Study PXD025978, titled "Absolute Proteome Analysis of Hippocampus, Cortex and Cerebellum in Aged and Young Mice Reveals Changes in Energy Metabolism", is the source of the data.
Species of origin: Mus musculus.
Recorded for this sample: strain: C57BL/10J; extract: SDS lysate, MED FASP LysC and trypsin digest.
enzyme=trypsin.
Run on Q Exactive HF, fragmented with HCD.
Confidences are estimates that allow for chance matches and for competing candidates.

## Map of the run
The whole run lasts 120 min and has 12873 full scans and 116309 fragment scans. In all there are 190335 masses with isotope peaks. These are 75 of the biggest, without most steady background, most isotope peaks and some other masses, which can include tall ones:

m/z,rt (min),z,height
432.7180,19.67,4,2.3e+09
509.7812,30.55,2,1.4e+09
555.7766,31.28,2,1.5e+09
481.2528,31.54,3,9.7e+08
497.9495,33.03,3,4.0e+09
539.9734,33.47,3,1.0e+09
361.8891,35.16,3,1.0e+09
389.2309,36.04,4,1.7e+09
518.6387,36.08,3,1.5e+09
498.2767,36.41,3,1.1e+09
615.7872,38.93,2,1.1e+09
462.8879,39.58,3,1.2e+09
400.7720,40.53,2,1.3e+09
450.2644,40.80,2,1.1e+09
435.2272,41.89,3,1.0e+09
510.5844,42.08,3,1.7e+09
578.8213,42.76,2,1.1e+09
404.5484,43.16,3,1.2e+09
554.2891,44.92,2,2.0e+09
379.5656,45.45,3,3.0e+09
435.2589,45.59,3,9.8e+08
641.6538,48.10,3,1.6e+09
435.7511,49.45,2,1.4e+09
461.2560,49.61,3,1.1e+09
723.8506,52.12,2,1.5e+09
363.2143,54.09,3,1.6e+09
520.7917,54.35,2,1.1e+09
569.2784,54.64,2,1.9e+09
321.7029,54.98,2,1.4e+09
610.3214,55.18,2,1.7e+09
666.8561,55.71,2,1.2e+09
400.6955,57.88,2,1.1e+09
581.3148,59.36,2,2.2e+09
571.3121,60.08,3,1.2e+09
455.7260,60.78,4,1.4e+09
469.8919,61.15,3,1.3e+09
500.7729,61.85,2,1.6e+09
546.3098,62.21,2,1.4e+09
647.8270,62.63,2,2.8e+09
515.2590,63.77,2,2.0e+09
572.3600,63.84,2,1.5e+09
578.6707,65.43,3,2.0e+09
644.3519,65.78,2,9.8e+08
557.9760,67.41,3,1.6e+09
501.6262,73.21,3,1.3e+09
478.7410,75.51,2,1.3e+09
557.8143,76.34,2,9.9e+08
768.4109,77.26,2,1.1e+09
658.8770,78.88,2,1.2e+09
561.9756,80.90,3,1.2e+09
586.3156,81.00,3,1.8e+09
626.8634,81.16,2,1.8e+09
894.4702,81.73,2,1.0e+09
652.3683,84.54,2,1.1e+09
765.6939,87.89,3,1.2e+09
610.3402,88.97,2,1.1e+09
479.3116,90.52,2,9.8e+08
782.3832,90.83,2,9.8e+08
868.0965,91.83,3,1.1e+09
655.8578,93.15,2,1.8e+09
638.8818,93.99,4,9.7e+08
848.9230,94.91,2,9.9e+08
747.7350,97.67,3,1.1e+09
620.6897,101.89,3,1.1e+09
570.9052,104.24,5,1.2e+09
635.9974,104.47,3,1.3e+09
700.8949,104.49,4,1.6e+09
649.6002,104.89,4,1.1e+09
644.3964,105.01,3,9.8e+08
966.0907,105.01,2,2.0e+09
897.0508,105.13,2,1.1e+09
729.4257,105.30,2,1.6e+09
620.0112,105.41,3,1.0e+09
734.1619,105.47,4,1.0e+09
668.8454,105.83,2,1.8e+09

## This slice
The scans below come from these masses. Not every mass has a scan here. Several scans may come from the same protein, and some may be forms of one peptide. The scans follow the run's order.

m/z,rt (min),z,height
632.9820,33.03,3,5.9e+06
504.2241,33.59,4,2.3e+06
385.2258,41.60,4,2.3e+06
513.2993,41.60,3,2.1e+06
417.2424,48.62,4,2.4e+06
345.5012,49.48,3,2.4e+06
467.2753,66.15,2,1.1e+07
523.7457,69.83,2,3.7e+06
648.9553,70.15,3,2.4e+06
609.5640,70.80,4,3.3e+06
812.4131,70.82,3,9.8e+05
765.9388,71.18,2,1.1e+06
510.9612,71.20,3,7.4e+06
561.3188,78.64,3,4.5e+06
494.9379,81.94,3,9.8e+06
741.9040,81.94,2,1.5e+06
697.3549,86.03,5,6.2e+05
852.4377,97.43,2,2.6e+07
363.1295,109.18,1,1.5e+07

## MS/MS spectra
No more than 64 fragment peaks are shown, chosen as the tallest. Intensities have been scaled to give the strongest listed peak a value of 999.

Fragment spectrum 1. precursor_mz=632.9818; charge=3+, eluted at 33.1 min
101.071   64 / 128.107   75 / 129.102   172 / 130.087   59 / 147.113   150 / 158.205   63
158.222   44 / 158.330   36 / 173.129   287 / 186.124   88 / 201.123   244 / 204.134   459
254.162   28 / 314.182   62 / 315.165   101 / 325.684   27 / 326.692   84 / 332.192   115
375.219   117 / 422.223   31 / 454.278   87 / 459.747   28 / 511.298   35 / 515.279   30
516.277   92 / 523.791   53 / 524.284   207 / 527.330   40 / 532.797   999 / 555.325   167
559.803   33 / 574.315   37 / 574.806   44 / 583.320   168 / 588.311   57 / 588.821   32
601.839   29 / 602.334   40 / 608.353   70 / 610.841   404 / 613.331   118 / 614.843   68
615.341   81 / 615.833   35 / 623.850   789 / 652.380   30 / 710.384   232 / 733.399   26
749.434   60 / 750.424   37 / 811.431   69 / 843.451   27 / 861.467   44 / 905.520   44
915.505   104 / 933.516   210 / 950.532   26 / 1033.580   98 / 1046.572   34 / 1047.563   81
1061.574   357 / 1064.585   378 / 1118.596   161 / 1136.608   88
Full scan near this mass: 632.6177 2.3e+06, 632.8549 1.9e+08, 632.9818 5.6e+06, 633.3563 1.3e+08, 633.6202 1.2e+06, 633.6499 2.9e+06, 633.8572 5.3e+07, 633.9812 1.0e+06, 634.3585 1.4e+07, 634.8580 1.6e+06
Best hit: unknown

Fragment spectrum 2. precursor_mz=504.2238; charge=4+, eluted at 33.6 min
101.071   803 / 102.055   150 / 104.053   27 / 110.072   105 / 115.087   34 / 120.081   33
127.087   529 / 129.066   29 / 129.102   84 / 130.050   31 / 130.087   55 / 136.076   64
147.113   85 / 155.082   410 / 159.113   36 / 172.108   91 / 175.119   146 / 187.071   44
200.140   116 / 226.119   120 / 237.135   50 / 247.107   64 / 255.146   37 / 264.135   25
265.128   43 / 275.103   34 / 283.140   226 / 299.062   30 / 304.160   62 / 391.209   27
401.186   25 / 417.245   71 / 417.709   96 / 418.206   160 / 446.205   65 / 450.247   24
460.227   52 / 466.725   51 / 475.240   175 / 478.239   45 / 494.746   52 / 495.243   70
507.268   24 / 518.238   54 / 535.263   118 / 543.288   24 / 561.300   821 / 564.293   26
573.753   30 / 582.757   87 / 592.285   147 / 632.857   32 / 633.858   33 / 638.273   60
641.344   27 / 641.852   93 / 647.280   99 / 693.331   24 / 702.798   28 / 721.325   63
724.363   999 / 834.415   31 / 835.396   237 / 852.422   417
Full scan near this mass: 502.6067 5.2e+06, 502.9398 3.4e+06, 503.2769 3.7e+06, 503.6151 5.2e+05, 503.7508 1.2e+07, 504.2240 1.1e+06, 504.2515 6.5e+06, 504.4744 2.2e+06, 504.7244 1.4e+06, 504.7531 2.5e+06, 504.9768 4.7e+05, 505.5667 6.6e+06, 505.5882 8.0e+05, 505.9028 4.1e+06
Best hit: RFSSGGEEEDFDRSMHK
Posterior probability: 0.90
Source protein: Actin-binding LIM protein 3 (Ablim3, Q69ZX8)
Explained peaks:
- 102.055: Imm-E
- 104.053: Imm-M
- 110.072: Imm-H
- 120.081: Imm-F
- 129.102: y1-H2O
- 130.087: y1-NH3
- 147.113: y1
- 391.209: b3
- 450.247: a4
- 460.227: b4-H2O
- 478.239: b4
- 507.268: a5
- 518.238: y8 2+
- 535.263: b5
- 564.293: a6
- 573.753: y9-H2O 2+
- 582.757: y9 2+
- 592.285: b6
- 638.273: y10-H2O 2+
- 647.280: y10 2+
- 693.331: a7
- 702.798: y11-H2O 2+
- 721.325: b7
Looks chimeric with: GPQYGSLER, 2+, precursor 503.75. Ions: b2 155.082, y1 175.119, b3 283.140, y2 304.160, y3 417.245, b4 446.205, y5 561.300, y6 724.363, y7 852.422

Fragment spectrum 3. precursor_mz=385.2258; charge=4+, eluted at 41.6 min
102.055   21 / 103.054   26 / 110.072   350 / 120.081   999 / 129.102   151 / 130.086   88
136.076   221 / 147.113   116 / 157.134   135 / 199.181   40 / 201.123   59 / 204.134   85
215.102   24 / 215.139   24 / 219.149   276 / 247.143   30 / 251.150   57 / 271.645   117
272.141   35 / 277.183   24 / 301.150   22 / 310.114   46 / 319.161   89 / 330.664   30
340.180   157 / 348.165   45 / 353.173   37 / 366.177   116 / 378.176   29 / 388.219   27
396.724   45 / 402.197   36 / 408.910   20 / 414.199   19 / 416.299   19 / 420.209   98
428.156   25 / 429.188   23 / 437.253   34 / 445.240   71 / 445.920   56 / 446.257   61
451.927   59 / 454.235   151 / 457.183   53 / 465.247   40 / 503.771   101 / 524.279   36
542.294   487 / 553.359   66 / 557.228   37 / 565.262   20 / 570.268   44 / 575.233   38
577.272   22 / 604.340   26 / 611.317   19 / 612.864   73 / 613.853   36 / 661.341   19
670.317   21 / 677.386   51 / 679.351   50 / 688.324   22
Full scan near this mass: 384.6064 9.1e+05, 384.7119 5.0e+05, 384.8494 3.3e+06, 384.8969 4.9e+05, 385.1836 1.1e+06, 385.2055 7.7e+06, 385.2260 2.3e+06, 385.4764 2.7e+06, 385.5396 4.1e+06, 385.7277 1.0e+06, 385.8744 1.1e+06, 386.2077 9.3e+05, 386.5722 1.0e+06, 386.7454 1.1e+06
Best hit: AIESSRDLLHRIK
Posterior probability: 0.90
Source protein: Serine beta-lactamase-like protein LACTB, mitochondrial (Lactb, Q9EP89)
Explained peaks:
- 102.055: Imm-E
- 110.072: Imm-H
- 129.102: y1-H2O
- 130.086: y1-NH3
- 147.113: y1
- 157.134: a2
- 277.183: y4 2+
- 408.910: y10 3+
- 416.299: y3
- 451.927: y11 3+
- 553.359: y4
- 612.864: y10 2+
- 677.386: y11 2+

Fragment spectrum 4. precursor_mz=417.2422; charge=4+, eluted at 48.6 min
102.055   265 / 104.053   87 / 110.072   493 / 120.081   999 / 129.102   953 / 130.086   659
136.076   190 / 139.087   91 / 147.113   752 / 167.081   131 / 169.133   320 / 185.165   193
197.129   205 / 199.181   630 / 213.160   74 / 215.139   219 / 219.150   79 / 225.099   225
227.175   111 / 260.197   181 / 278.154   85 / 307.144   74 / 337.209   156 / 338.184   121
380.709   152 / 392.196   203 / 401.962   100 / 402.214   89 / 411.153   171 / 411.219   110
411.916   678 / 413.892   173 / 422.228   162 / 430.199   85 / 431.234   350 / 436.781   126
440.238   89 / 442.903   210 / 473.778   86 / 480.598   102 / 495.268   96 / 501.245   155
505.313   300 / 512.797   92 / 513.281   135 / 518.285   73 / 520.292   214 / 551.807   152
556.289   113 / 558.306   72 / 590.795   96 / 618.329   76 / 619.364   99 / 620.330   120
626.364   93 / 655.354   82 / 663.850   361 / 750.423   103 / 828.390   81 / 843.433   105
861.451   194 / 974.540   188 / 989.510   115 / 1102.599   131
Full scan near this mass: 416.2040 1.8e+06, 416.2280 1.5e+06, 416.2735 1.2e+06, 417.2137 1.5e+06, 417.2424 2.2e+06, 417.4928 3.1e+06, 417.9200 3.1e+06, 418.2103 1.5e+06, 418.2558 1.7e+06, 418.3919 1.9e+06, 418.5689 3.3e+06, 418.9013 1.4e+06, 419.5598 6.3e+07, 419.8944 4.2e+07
Best hit: LLISHLSGIRHYEK
Posterior probability: 0.99
Source protein: Serine beta-lactamase-like protein LACTB, mitochondrial (Lactb, Q9EP89)
Explained peaks:
- 102.055: Imm-E
- 110.072: Imm-H
- 129.102: y1-H2O
- 130.086: y1-NH3
- 136.076: Imm-Y
- 147.113: y1
- 199.181: a2
- 227.175: b2
- 338.184: internal-ISH
- 413.892: y10 3+
- 442.903: y11 3+
- 480.598: y12 3+
- 495.268: y8 2+
- 518.285: y13 3+
- 551.807: y9 2+
- 620.330: y10 2+
- 663.850: y11 2+
- 989.510: y8
- 1102.599: y9

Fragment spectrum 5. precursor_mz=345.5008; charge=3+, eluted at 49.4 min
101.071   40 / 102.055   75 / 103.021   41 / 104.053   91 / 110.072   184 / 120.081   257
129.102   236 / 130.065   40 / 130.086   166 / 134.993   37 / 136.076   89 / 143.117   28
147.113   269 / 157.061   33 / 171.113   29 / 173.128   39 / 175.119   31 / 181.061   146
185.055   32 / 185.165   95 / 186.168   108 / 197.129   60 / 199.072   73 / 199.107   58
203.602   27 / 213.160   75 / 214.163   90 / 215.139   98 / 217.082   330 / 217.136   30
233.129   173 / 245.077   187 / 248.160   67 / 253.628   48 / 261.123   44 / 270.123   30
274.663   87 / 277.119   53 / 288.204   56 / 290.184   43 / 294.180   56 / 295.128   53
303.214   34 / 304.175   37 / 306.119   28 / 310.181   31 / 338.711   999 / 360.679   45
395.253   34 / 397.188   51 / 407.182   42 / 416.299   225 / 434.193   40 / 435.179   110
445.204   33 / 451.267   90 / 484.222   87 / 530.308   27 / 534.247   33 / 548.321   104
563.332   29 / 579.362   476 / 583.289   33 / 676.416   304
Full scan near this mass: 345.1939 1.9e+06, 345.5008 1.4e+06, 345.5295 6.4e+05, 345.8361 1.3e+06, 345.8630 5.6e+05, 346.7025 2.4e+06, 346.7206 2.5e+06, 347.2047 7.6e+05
Best hit: QWHVSCFK
Posterior probability: 0.99
Source protein: Actin-binding LIM protein 3 (Ablim3, Q69ZX8)
Explained peaks:
- 101.071: a1
- 110.072: Imm-H
- 120.081: Imm-F
- 129.102: y1-H2O
- 130.086: y1-NH3
- 147.113: y1
- 294.180: y2
- 360.679: y6 2+
- 397.188: y3
- 434.193: b3-H2O
- 435.179: b3-NH3
- 445.204: y7-NH3 2+
- 484.222: y4
- 534.247: b4-NH3
- 583.289: y5

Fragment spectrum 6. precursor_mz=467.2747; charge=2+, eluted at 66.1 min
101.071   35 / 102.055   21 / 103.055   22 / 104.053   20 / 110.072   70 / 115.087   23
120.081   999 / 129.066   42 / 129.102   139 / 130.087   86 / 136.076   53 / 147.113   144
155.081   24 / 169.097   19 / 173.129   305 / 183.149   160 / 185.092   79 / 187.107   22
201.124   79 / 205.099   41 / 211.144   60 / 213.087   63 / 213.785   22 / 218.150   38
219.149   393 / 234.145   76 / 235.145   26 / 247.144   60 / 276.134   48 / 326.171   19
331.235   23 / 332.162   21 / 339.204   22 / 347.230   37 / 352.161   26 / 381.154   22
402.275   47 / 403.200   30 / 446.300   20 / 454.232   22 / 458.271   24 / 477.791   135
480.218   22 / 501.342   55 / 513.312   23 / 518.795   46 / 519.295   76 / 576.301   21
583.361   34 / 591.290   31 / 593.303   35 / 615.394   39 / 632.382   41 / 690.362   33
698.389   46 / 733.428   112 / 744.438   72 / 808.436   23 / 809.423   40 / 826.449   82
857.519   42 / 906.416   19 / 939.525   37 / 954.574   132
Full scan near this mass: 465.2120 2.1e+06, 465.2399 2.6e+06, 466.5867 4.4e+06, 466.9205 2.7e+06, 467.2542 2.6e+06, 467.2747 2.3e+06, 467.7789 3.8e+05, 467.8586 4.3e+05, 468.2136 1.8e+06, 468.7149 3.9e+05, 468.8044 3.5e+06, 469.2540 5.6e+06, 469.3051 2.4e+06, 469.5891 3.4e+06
Best hit: SLTMVALAK
Posterior probability: 0.99
Source protein: Serine beta-lactamase-like protein LACTB, mitochondrial (Lactb, Q9EP89)
Explained peaks:
- 104.053: Imm-M
- 129.102: y1-H2O
- 130.087: y1-NH3
- 147.113: y1
- 173.129: a2
- 201.124: b2
- 218.150: y2
- 331.235: y3
- 332.162: internal-TMV
- 402.275: y4
- 403.200: internal-TMVA
- 458.271: precursor-H2O 2+
- 501.342: y5
- 632.382: y6
- 698.389: b7-H2O
- 733.428: y7
Looks chimeric with: FVDPIQDHVLSK, 3+, precursor 466.59. Ions: y2 234.145, b2 247.144, y3 347.230, y4 446.300, y5 583.361, y7 826.449, y8 939.525

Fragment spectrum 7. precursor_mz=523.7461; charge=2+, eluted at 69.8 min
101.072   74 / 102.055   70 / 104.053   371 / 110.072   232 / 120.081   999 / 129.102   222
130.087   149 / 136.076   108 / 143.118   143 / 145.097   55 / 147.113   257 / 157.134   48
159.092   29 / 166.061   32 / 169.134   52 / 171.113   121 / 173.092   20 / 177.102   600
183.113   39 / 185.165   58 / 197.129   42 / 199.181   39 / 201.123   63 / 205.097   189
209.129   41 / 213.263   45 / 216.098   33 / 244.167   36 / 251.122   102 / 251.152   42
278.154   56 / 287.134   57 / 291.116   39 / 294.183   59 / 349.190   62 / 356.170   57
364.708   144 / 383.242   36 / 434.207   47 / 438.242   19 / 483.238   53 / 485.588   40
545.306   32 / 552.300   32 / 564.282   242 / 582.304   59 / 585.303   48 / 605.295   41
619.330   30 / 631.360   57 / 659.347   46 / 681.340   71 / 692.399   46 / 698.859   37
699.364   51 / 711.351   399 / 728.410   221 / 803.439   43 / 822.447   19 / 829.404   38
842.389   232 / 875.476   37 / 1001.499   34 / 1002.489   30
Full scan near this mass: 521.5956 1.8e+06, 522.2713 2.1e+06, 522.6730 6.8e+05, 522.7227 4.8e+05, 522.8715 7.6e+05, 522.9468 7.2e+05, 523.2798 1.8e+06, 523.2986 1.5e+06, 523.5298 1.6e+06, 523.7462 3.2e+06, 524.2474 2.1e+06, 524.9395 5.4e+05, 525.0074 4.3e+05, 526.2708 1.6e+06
Best hit: GFMFSQAMK
Posterior probability: 0.99
Source protein: A-kinase anchor protein 10, mitochondrial (Akap10, O88845)
Explained peaks:
- 101.072: Imm-Q
- 104.053: Imm-M
- 120.081: Imm-F
- 129.102: y1-H2O
- 130.087: y1-NH3
- 147.113: y1
- 177.102: a2
- 205.097: b2
- 216.098: internal-SQ
- 278.154: y2
- 287.134: internal-SQA
- 349.190: y3
- 434.207: internal-FSQA
- 564.282: y5
- 711.351: y6
- 842.389: y7

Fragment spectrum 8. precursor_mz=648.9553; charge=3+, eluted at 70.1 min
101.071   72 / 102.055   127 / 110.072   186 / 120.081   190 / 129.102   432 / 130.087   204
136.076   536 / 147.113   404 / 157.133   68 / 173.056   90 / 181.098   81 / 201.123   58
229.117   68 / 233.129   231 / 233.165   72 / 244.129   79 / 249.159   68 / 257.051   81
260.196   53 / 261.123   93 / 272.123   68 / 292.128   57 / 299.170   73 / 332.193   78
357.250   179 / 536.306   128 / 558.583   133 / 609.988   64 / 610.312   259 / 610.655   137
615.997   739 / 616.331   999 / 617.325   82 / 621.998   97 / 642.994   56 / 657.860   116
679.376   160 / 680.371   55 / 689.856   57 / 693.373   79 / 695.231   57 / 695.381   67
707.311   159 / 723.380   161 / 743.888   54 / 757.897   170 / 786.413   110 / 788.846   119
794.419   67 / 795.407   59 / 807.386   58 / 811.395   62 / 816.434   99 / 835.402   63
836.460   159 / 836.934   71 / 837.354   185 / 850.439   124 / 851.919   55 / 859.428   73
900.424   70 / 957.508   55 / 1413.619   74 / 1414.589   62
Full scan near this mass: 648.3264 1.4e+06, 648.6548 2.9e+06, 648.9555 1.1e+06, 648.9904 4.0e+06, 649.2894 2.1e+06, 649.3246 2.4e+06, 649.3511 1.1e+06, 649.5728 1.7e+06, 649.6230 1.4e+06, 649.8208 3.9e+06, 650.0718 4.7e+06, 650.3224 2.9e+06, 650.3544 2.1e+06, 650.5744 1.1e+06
Best hit: DGVPYCESDYHSQFGIK
Posterior probability: 0.99
Source protein: Actin-binding LIM protein 3 (Ablim3, Q69ZX8)
Explained peaks:
- 101.071: Imm-Q
- 102.055: Imm-E
- 110.072: Imm-H
- 120.081: Imm-F
- 129.102: y1-H2O
- 130.087: y1-NH3
- 136.076: Imm-Y
- 147.113: y1
- 173.056: b2
- 244.129: a3
- 260.196: y2
- 272.123: b3
- 558.583: y14 3+
- 679.376: y6
- 695.231: internal-PYCESD
- 707.311: y12 2+
- 788.846: y13 2+
- 816.434: y7
- 837.354: y14 2+
- 1413.619: y12

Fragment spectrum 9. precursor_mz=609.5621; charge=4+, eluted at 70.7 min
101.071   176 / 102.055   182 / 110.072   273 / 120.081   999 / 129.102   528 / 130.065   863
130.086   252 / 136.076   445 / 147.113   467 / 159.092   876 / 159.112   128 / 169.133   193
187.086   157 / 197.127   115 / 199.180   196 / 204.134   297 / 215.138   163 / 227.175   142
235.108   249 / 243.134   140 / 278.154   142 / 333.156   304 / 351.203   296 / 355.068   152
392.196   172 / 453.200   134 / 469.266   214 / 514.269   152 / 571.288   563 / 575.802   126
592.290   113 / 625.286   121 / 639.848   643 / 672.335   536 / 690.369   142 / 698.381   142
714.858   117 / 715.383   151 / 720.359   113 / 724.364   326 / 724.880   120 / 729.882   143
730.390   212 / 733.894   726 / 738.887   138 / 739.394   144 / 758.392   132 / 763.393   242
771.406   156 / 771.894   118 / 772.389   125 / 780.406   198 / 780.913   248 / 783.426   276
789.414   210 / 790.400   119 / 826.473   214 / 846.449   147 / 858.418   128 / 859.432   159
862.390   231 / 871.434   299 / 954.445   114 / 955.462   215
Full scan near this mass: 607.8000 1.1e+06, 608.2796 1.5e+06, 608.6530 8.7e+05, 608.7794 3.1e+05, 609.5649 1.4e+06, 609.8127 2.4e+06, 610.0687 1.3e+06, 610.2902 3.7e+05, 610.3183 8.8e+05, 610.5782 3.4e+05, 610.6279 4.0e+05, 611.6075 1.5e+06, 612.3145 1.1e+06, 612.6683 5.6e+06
Best hit: LEAVREKPPEEPTTWTGYFGK
Posterior probability: 0.99
Source protein: WD repeat domain phosphoinositide-interacting protein 2 (Wipi2, Q80W47)
Explained peaks:
- 102.055: Imm-E
- 120.081: Imm-F
- 129.102: y1-H2O
- 130.086: y1-NH3
- 136.076: Imm-Y
- 147.113: y1
- 159.092: Imm-W
- 204.134: y2
- 215.138: a2
- 243.134: b2
- 351.203: y3
- 453.200: internal-PPEE
- 514.269: y4
- 571.288: y5
- 639.848: b11 2+
- 672.335: y6
- 698.381: b6
- 729.882: b13-H2O 2+
- 730.390: b13-H2O 2+ iso1
- 738.887: b13 2+
- 739.394: b13 2+ iso1
- 780.406: b14-H2O 2+
- 780.913: b14-H2O 2+ iso1
- 789.414: b14 2+
- 826.473: b7
- 858.418: y7

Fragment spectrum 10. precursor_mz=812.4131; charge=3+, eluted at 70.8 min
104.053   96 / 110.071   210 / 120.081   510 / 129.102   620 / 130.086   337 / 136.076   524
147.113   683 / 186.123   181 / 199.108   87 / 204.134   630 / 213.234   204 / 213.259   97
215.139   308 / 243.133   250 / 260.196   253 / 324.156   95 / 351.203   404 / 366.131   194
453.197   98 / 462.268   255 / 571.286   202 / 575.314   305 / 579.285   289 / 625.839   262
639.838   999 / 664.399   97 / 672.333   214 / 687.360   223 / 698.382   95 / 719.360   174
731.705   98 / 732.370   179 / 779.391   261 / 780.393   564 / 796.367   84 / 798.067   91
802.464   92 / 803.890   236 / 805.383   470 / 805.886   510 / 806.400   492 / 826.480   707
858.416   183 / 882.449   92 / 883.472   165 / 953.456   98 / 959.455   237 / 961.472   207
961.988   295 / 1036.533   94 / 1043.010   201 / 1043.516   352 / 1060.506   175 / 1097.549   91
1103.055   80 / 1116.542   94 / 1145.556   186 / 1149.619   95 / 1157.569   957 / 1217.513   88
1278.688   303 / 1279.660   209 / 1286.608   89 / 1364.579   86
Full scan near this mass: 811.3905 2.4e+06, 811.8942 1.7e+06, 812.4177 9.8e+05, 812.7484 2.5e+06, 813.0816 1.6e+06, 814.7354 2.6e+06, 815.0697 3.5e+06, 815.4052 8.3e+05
Same neutral mass as scan 9, in a different charge state and at about the same time. The peaks in common include scan 9's b7, b11 2+, y1, y2, y3, y5, y6 and y7.
Best hit: LEAVREKPPEEPTTWTGYFGK
Posterior probability: 0.99
Source protein: WD repeat domain phosphoinositide-interacting protein 2 (Wipi2, Q80W47)
Explained peaks:
- 120.081: Imm-F
- 129.102: y1-H2O
- 130.086: y1-NH3
- 136.076: Imm-Y
- 147.113: y1
- 186.123: y2-H2O
- 199.108: internal-PT
- 204.134: y2
- 215.139: a2
- 243.133: b2
- 324.156: internal-PPE
- 351.203: y3
- 453.197: internal-PPEE
- 462.268: b8 2+
- 571.286: y5
- 575.314: b10 2+
- 579.285: y10 2+
- 639.838: b11 2+
- 672.333: y6
- 698.382: b6
- 731.705: y19 3+
- 780.393: b14-H2O 2+
- 796.367: y14-H2O 2+
- 805.383: y14 2+
- 805.886: y14 2+ iso1
- 806.400: precursor-H2O 3+
- 826.480: b7
- 858.416: y7
- 882.449: b15 2+
- 959.455: y8
- 961.472: b17 2+
- 1043.010: b18 2+
- 1043.516: b18 2+ iso1
- 1060.506: y9
- 1116.542: b19 2+
- 1149.619: b10
- 1157.569: y10
- 1278.688: b11
- 1286.608: y11

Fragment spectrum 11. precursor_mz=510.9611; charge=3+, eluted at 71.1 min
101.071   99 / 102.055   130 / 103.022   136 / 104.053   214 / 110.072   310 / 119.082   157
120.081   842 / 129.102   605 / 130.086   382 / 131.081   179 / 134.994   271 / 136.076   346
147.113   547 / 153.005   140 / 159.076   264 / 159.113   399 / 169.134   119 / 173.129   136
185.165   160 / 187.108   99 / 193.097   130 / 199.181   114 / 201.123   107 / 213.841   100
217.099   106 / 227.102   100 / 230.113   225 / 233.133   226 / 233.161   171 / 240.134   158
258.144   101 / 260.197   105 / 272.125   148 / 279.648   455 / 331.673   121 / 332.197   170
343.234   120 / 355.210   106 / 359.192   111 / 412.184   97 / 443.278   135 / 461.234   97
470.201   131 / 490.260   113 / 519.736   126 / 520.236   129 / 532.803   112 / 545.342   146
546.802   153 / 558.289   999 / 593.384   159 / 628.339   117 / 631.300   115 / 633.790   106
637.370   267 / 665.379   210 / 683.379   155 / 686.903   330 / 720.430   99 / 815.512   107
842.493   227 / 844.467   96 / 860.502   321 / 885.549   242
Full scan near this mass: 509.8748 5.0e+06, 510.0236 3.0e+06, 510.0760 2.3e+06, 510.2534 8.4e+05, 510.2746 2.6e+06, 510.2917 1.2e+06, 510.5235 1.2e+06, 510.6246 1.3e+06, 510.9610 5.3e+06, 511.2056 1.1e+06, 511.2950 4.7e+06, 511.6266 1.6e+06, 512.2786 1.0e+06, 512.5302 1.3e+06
Best hit: GTVIRVFSIPEGQK
Posterior probability: 0.99
Source protein: WD repeat domain phosphoinositide-interacting protein 2 (Wipi2, Q80W47)
Explained peaks:
- 101.071: Imm-Q
- 102.055: Imm-E
- 120.081: Imm-F
- 129.102: y1-H2O
- 130.086: y1-NH3
- 131.081: a2
- 147.113: y1
- 159.076: b2
- 173.129: internal-TV-CO
- 201.123: internal-TV
- 227.102: internal-PE
- 240.134: b3-H2O
- 258.144: b3
- 279.648: y5 2+
- 332.197: y3
- 412.184: internal-PEGQ
- 461.234: y4
- 558.289: y5
- 637.370: y11 2+
- 686.903: y12 2+
- 842.493: b8-H2O
- 860.502: b8

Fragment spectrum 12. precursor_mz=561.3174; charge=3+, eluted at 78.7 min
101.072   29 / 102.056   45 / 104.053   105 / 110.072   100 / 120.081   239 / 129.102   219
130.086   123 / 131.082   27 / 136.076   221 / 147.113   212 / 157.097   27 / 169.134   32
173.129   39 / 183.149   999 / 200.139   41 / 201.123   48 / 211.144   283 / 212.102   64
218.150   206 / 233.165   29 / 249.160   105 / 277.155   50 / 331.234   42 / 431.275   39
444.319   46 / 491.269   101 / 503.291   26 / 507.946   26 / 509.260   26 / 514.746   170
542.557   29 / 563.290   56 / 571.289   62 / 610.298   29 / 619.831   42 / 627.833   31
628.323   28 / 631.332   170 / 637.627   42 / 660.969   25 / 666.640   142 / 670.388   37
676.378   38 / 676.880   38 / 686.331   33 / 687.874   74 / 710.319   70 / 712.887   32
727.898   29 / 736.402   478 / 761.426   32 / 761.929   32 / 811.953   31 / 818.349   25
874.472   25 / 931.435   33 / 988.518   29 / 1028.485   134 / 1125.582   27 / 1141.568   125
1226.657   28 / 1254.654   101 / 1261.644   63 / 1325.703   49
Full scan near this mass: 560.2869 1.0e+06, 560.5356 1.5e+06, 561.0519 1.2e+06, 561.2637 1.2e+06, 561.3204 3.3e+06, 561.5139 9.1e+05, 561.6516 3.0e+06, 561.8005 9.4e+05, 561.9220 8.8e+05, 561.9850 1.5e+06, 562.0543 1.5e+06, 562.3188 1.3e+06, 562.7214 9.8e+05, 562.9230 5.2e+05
Best hit: PIPITEAMRNDIIAK
Posterior probability: 0.99
Source protein: A-kinase anchor protein 10, mitochondrial (Akap10, O88845)
Explained peaks:
- 102.056: Imm-E
- 104.053: Imm-M
- 129.102: y1-H2O
- 130.086: y1-NH3
- 147.113: y1
- 183.149: a2
- 200.139: y2-H2O
- 201.123: y2-NH3
- 211.144: b2
- 218.150: y2
- 331.234: y3
- 444.319: y4
- 491.269: y13 3+
- 631.332: y11 2+
- 687.874: y12 2+
- 736.402: y13 2+

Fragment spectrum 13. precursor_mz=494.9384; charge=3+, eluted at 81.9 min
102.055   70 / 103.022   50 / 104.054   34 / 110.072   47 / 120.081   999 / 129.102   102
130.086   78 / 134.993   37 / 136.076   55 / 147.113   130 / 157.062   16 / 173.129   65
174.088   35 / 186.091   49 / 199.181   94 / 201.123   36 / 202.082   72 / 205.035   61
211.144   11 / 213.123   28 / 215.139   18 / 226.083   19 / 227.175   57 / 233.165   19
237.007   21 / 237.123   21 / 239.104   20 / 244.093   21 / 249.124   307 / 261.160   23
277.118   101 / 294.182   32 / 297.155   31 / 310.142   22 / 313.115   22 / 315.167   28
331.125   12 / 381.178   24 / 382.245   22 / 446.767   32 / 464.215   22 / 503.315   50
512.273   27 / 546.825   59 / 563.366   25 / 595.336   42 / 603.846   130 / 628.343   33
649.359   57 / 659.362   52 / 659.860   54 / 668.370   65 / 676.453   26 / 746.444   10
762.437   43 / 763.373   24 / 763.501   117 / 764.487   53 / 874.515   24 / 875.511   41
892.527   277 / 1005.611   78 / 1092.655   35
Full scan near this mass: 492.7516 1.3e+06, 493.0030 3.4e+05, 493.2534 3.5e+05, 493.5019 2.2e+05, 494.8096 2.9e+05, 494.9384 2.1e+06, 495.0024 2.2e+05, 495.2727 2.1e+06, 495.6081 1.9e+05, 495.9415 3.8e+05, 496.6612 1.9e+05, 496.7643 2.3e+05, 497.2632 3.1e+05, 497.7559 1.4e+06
Best hit: FENSIESLRLFK
Posterior probability: 0.99
Source protein: Serine beta-lactamase-like protein LACTB, mitochondrial (Lactb, Q9EP89)
Explained peaks:
- 102.055: Imm-E
- 120.081: Imm-F
- 129.102: y1-H2O
- 130.086: y1-NH3
- 147.113: y1
- 173.129: internal-SI-CO
- 174.088: internal-NS-CO
- 201.123: internal-SI
- 202.082: internal-NS
- 226.083: internal-EN-H2O
- 233.165: internal-LF-CO
- 244.093: internal-EN
- 249.124: a2
- 261.160: internal-LF
- 277.118: b2
- 294.182: y2
- 297.155: internal-NSI-H2O
- 313.115: internal-ENS-H2O
- 315.167: internal-NSI
- 331.125: internal-ENS
- 382.245: y6 2+
- 446.767: y7 2+
- 503.315: y8 2+
- 546.825: y9 2+
- 563.366: y4
- 595.336: y10-NH3 2+
- 603.846: y10 2+
- 659.362: y11-H2O 2+
- 659.860: y11-NH3 2+
- 668.370: y11 2+
- 676.453: y5
- 874.515: y7-H2O
- 892.527: y7
- 1005.611: y8

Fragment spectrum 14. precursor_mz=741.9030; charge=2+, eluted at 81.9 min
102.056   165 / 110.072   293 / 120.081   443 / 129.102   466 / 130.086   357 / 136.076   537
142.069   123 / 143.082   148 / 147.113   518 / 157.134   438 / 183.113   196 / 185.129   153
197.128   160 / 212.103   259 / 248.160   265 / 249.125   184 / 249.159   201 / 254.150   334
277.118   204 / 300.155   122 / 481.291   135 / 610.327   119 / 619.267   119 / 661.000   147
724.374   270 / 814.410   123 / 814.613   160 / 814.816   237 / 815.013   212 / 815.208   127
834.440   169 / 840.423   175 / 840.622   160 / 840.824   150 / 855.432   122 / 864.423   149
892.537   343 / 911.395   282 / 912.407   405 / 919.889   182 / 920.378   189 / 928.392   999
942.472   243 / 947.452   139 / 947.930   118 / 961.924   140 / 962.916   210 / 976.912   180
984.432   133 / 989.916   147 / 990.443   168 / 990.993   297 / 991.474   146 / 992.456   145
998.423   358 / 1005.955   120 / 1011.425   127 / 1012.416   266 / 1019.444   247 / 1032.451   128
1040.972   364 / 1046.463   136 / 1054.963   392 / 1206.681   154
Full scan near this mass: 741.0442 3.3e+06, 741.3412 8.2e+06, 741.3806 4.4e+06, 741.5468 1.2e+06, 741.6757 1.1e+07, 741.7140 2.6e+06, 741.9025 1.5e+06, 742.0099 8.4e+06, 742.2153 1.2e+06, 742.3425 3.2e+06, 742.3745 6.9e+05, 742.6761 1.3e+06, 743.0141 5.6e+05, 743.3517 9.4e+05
The same neutral mass as scan 13, at another charge and at about the same time. Shared peaks include scan 13's b2, y1 and y7.
Best hit: FENSIESLRLFK
Posterior probability: 0.90
Source protein: Serine beta-lactamase-like protein LACTB, mitochondrial (Lactb, Q9EP89)
Explained peaks:
- 102.056: Imm-E
- 120.081: Imm-F
- 129.102: y1-H2O
- 130.086: y1-NH3
- 147.113: y1
- 249.125: a2
- 277.118: b2
- 892.537: y7
- 1206.681: y10

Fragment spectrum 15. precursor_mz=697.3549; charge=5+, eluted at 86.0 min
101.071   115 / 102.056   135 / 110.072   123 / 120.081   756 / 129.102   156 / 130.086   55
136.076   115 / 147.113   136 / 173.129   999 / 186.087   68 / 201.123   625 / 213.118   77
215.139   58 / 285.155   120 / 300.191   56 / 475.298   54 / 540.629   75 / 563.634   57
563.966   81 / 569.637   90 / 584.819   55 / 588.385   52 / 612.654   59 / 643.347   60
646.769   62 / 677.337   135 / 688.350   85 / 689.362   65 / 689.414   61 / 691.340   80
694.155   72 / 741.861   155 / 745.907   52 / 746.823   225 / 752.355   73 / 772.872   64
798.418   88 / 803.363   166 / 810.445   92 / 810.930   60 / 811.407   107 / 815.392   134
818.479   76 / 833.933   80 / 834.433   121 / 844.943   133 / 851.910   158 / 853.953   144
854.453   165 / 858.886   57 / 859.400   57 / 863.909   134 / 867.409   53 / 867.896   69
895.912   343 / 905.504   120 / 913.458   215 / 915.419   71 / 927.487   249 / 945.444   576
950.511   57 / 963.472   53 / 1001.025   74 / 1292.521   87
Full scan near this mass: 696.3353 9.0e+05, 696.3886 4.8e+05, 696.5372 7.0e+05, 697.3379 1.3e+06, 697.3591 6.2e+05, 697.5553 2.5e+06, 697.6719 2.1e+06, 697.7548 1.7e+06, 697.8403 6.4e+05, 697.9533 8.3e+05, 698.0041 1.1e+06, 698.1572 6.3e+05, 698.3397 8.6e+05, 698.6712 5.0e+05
Best hit: N[Deamidated]HALLEAAGPSHVAINAISANMDSFSSSRTATLK
Posterior probability: 0.25
Alternatives: NHALLEAAGPSHVAINAISANMDSFSSSRTATLK as its M+1 isotope (confidence 0.25); NHALLEAAGPSHVAIN[Deamidated]AISANMDSFSSSRTATLK (confidence 0.05)
Source protein: A-kinase anchor protein 10, mitochondrial (Akap10, O88845), if the peptide is right
Explained peaks (best match):
- 102.056: Imm-E
- 110.072: Imm-H
- 120.081: Imm-F
- 129.102: y1-H2O
- 130.086: y1-NH3
- 147.113: y1
- 772.872: y14 2+
- 834.433: b17 2+
- 851.910: y16 2+
- 950.511: y9

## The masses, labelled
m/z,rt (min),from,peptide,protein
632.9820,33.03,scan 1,unassigned,-
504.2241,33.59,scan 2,RFSSGGEEEDFDRSMHK,Ablim3
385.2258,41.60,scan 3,AIESSRDLLHRIK,Lactb
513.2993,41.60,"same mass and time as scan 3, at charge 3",AIESSRDLLHRIK,Lactb
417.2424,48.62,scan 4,LLISHLSGIRHYEK,Lactb
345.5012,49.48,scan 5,QWHVSCFK,Ablim3
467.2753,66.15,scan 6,SLTMVALAK,Lactb
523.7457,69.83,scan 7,GFMFSQAMK,Akap10
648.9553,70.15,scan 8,DGVPYCESDYHSQFGIK,Ablim3
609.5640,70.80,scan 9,LEAVREKPPEEPTTWTGYFGK,Wipi2
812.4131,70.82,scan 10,LEAVREKPPEEPTTWTGYFGK,Wipi2
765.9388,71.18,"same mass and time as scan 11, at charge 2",GTVIRVFSIPEGQK,Wipi2
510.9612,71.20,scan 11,GTVIRVFSIPEGQK,Wipi2
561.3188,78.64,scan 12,PIPITEAMRNDIIAK,Akap10
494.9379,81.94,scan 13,FENSIESLRLFK,Lactb
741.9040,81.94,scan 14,FENSIESLRLFK,Lactb
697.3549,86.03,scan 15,N[Deamidated]HALLEAAGPSHVAINAISANMDSFSSSRTATLK (only a guess),"Akap10, if the peptide is right"
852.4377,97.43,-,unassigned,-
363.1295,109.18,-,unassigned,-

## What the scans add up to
- Scans 2, 5 and 8: 3 peptides of Actin-binding LIM protein 3 (Ablim3, Q69ZX8). These scans cover residues 170-177, 193-209 and 500-516 of its 682 residues.
- Scans 3, 4, 6, 13 and 14: 4 peptides of Serine beta-lactamase-like protein LACTB, mitochondrial (Lactb, Q9EP89). These scans cover residues 105-117, 166-174, 210-223 and 302-313 of its 551 residues.
- Scans 7 and 12: 2 peptides of A-kinase anchor protein 10, mitochondrial (Akap10, O88845). These scans cover residues 313-327 and 612-620 of its 662 residues. Scan 15 may belong here too.
- Scans 9, 10 and 11: 2 peptides of WD repeat domain phosphoinositide-interacting protein 2 (Wipi2, Q80W47). These scans cover residues 206-219 and 259-279 of its 445 residues.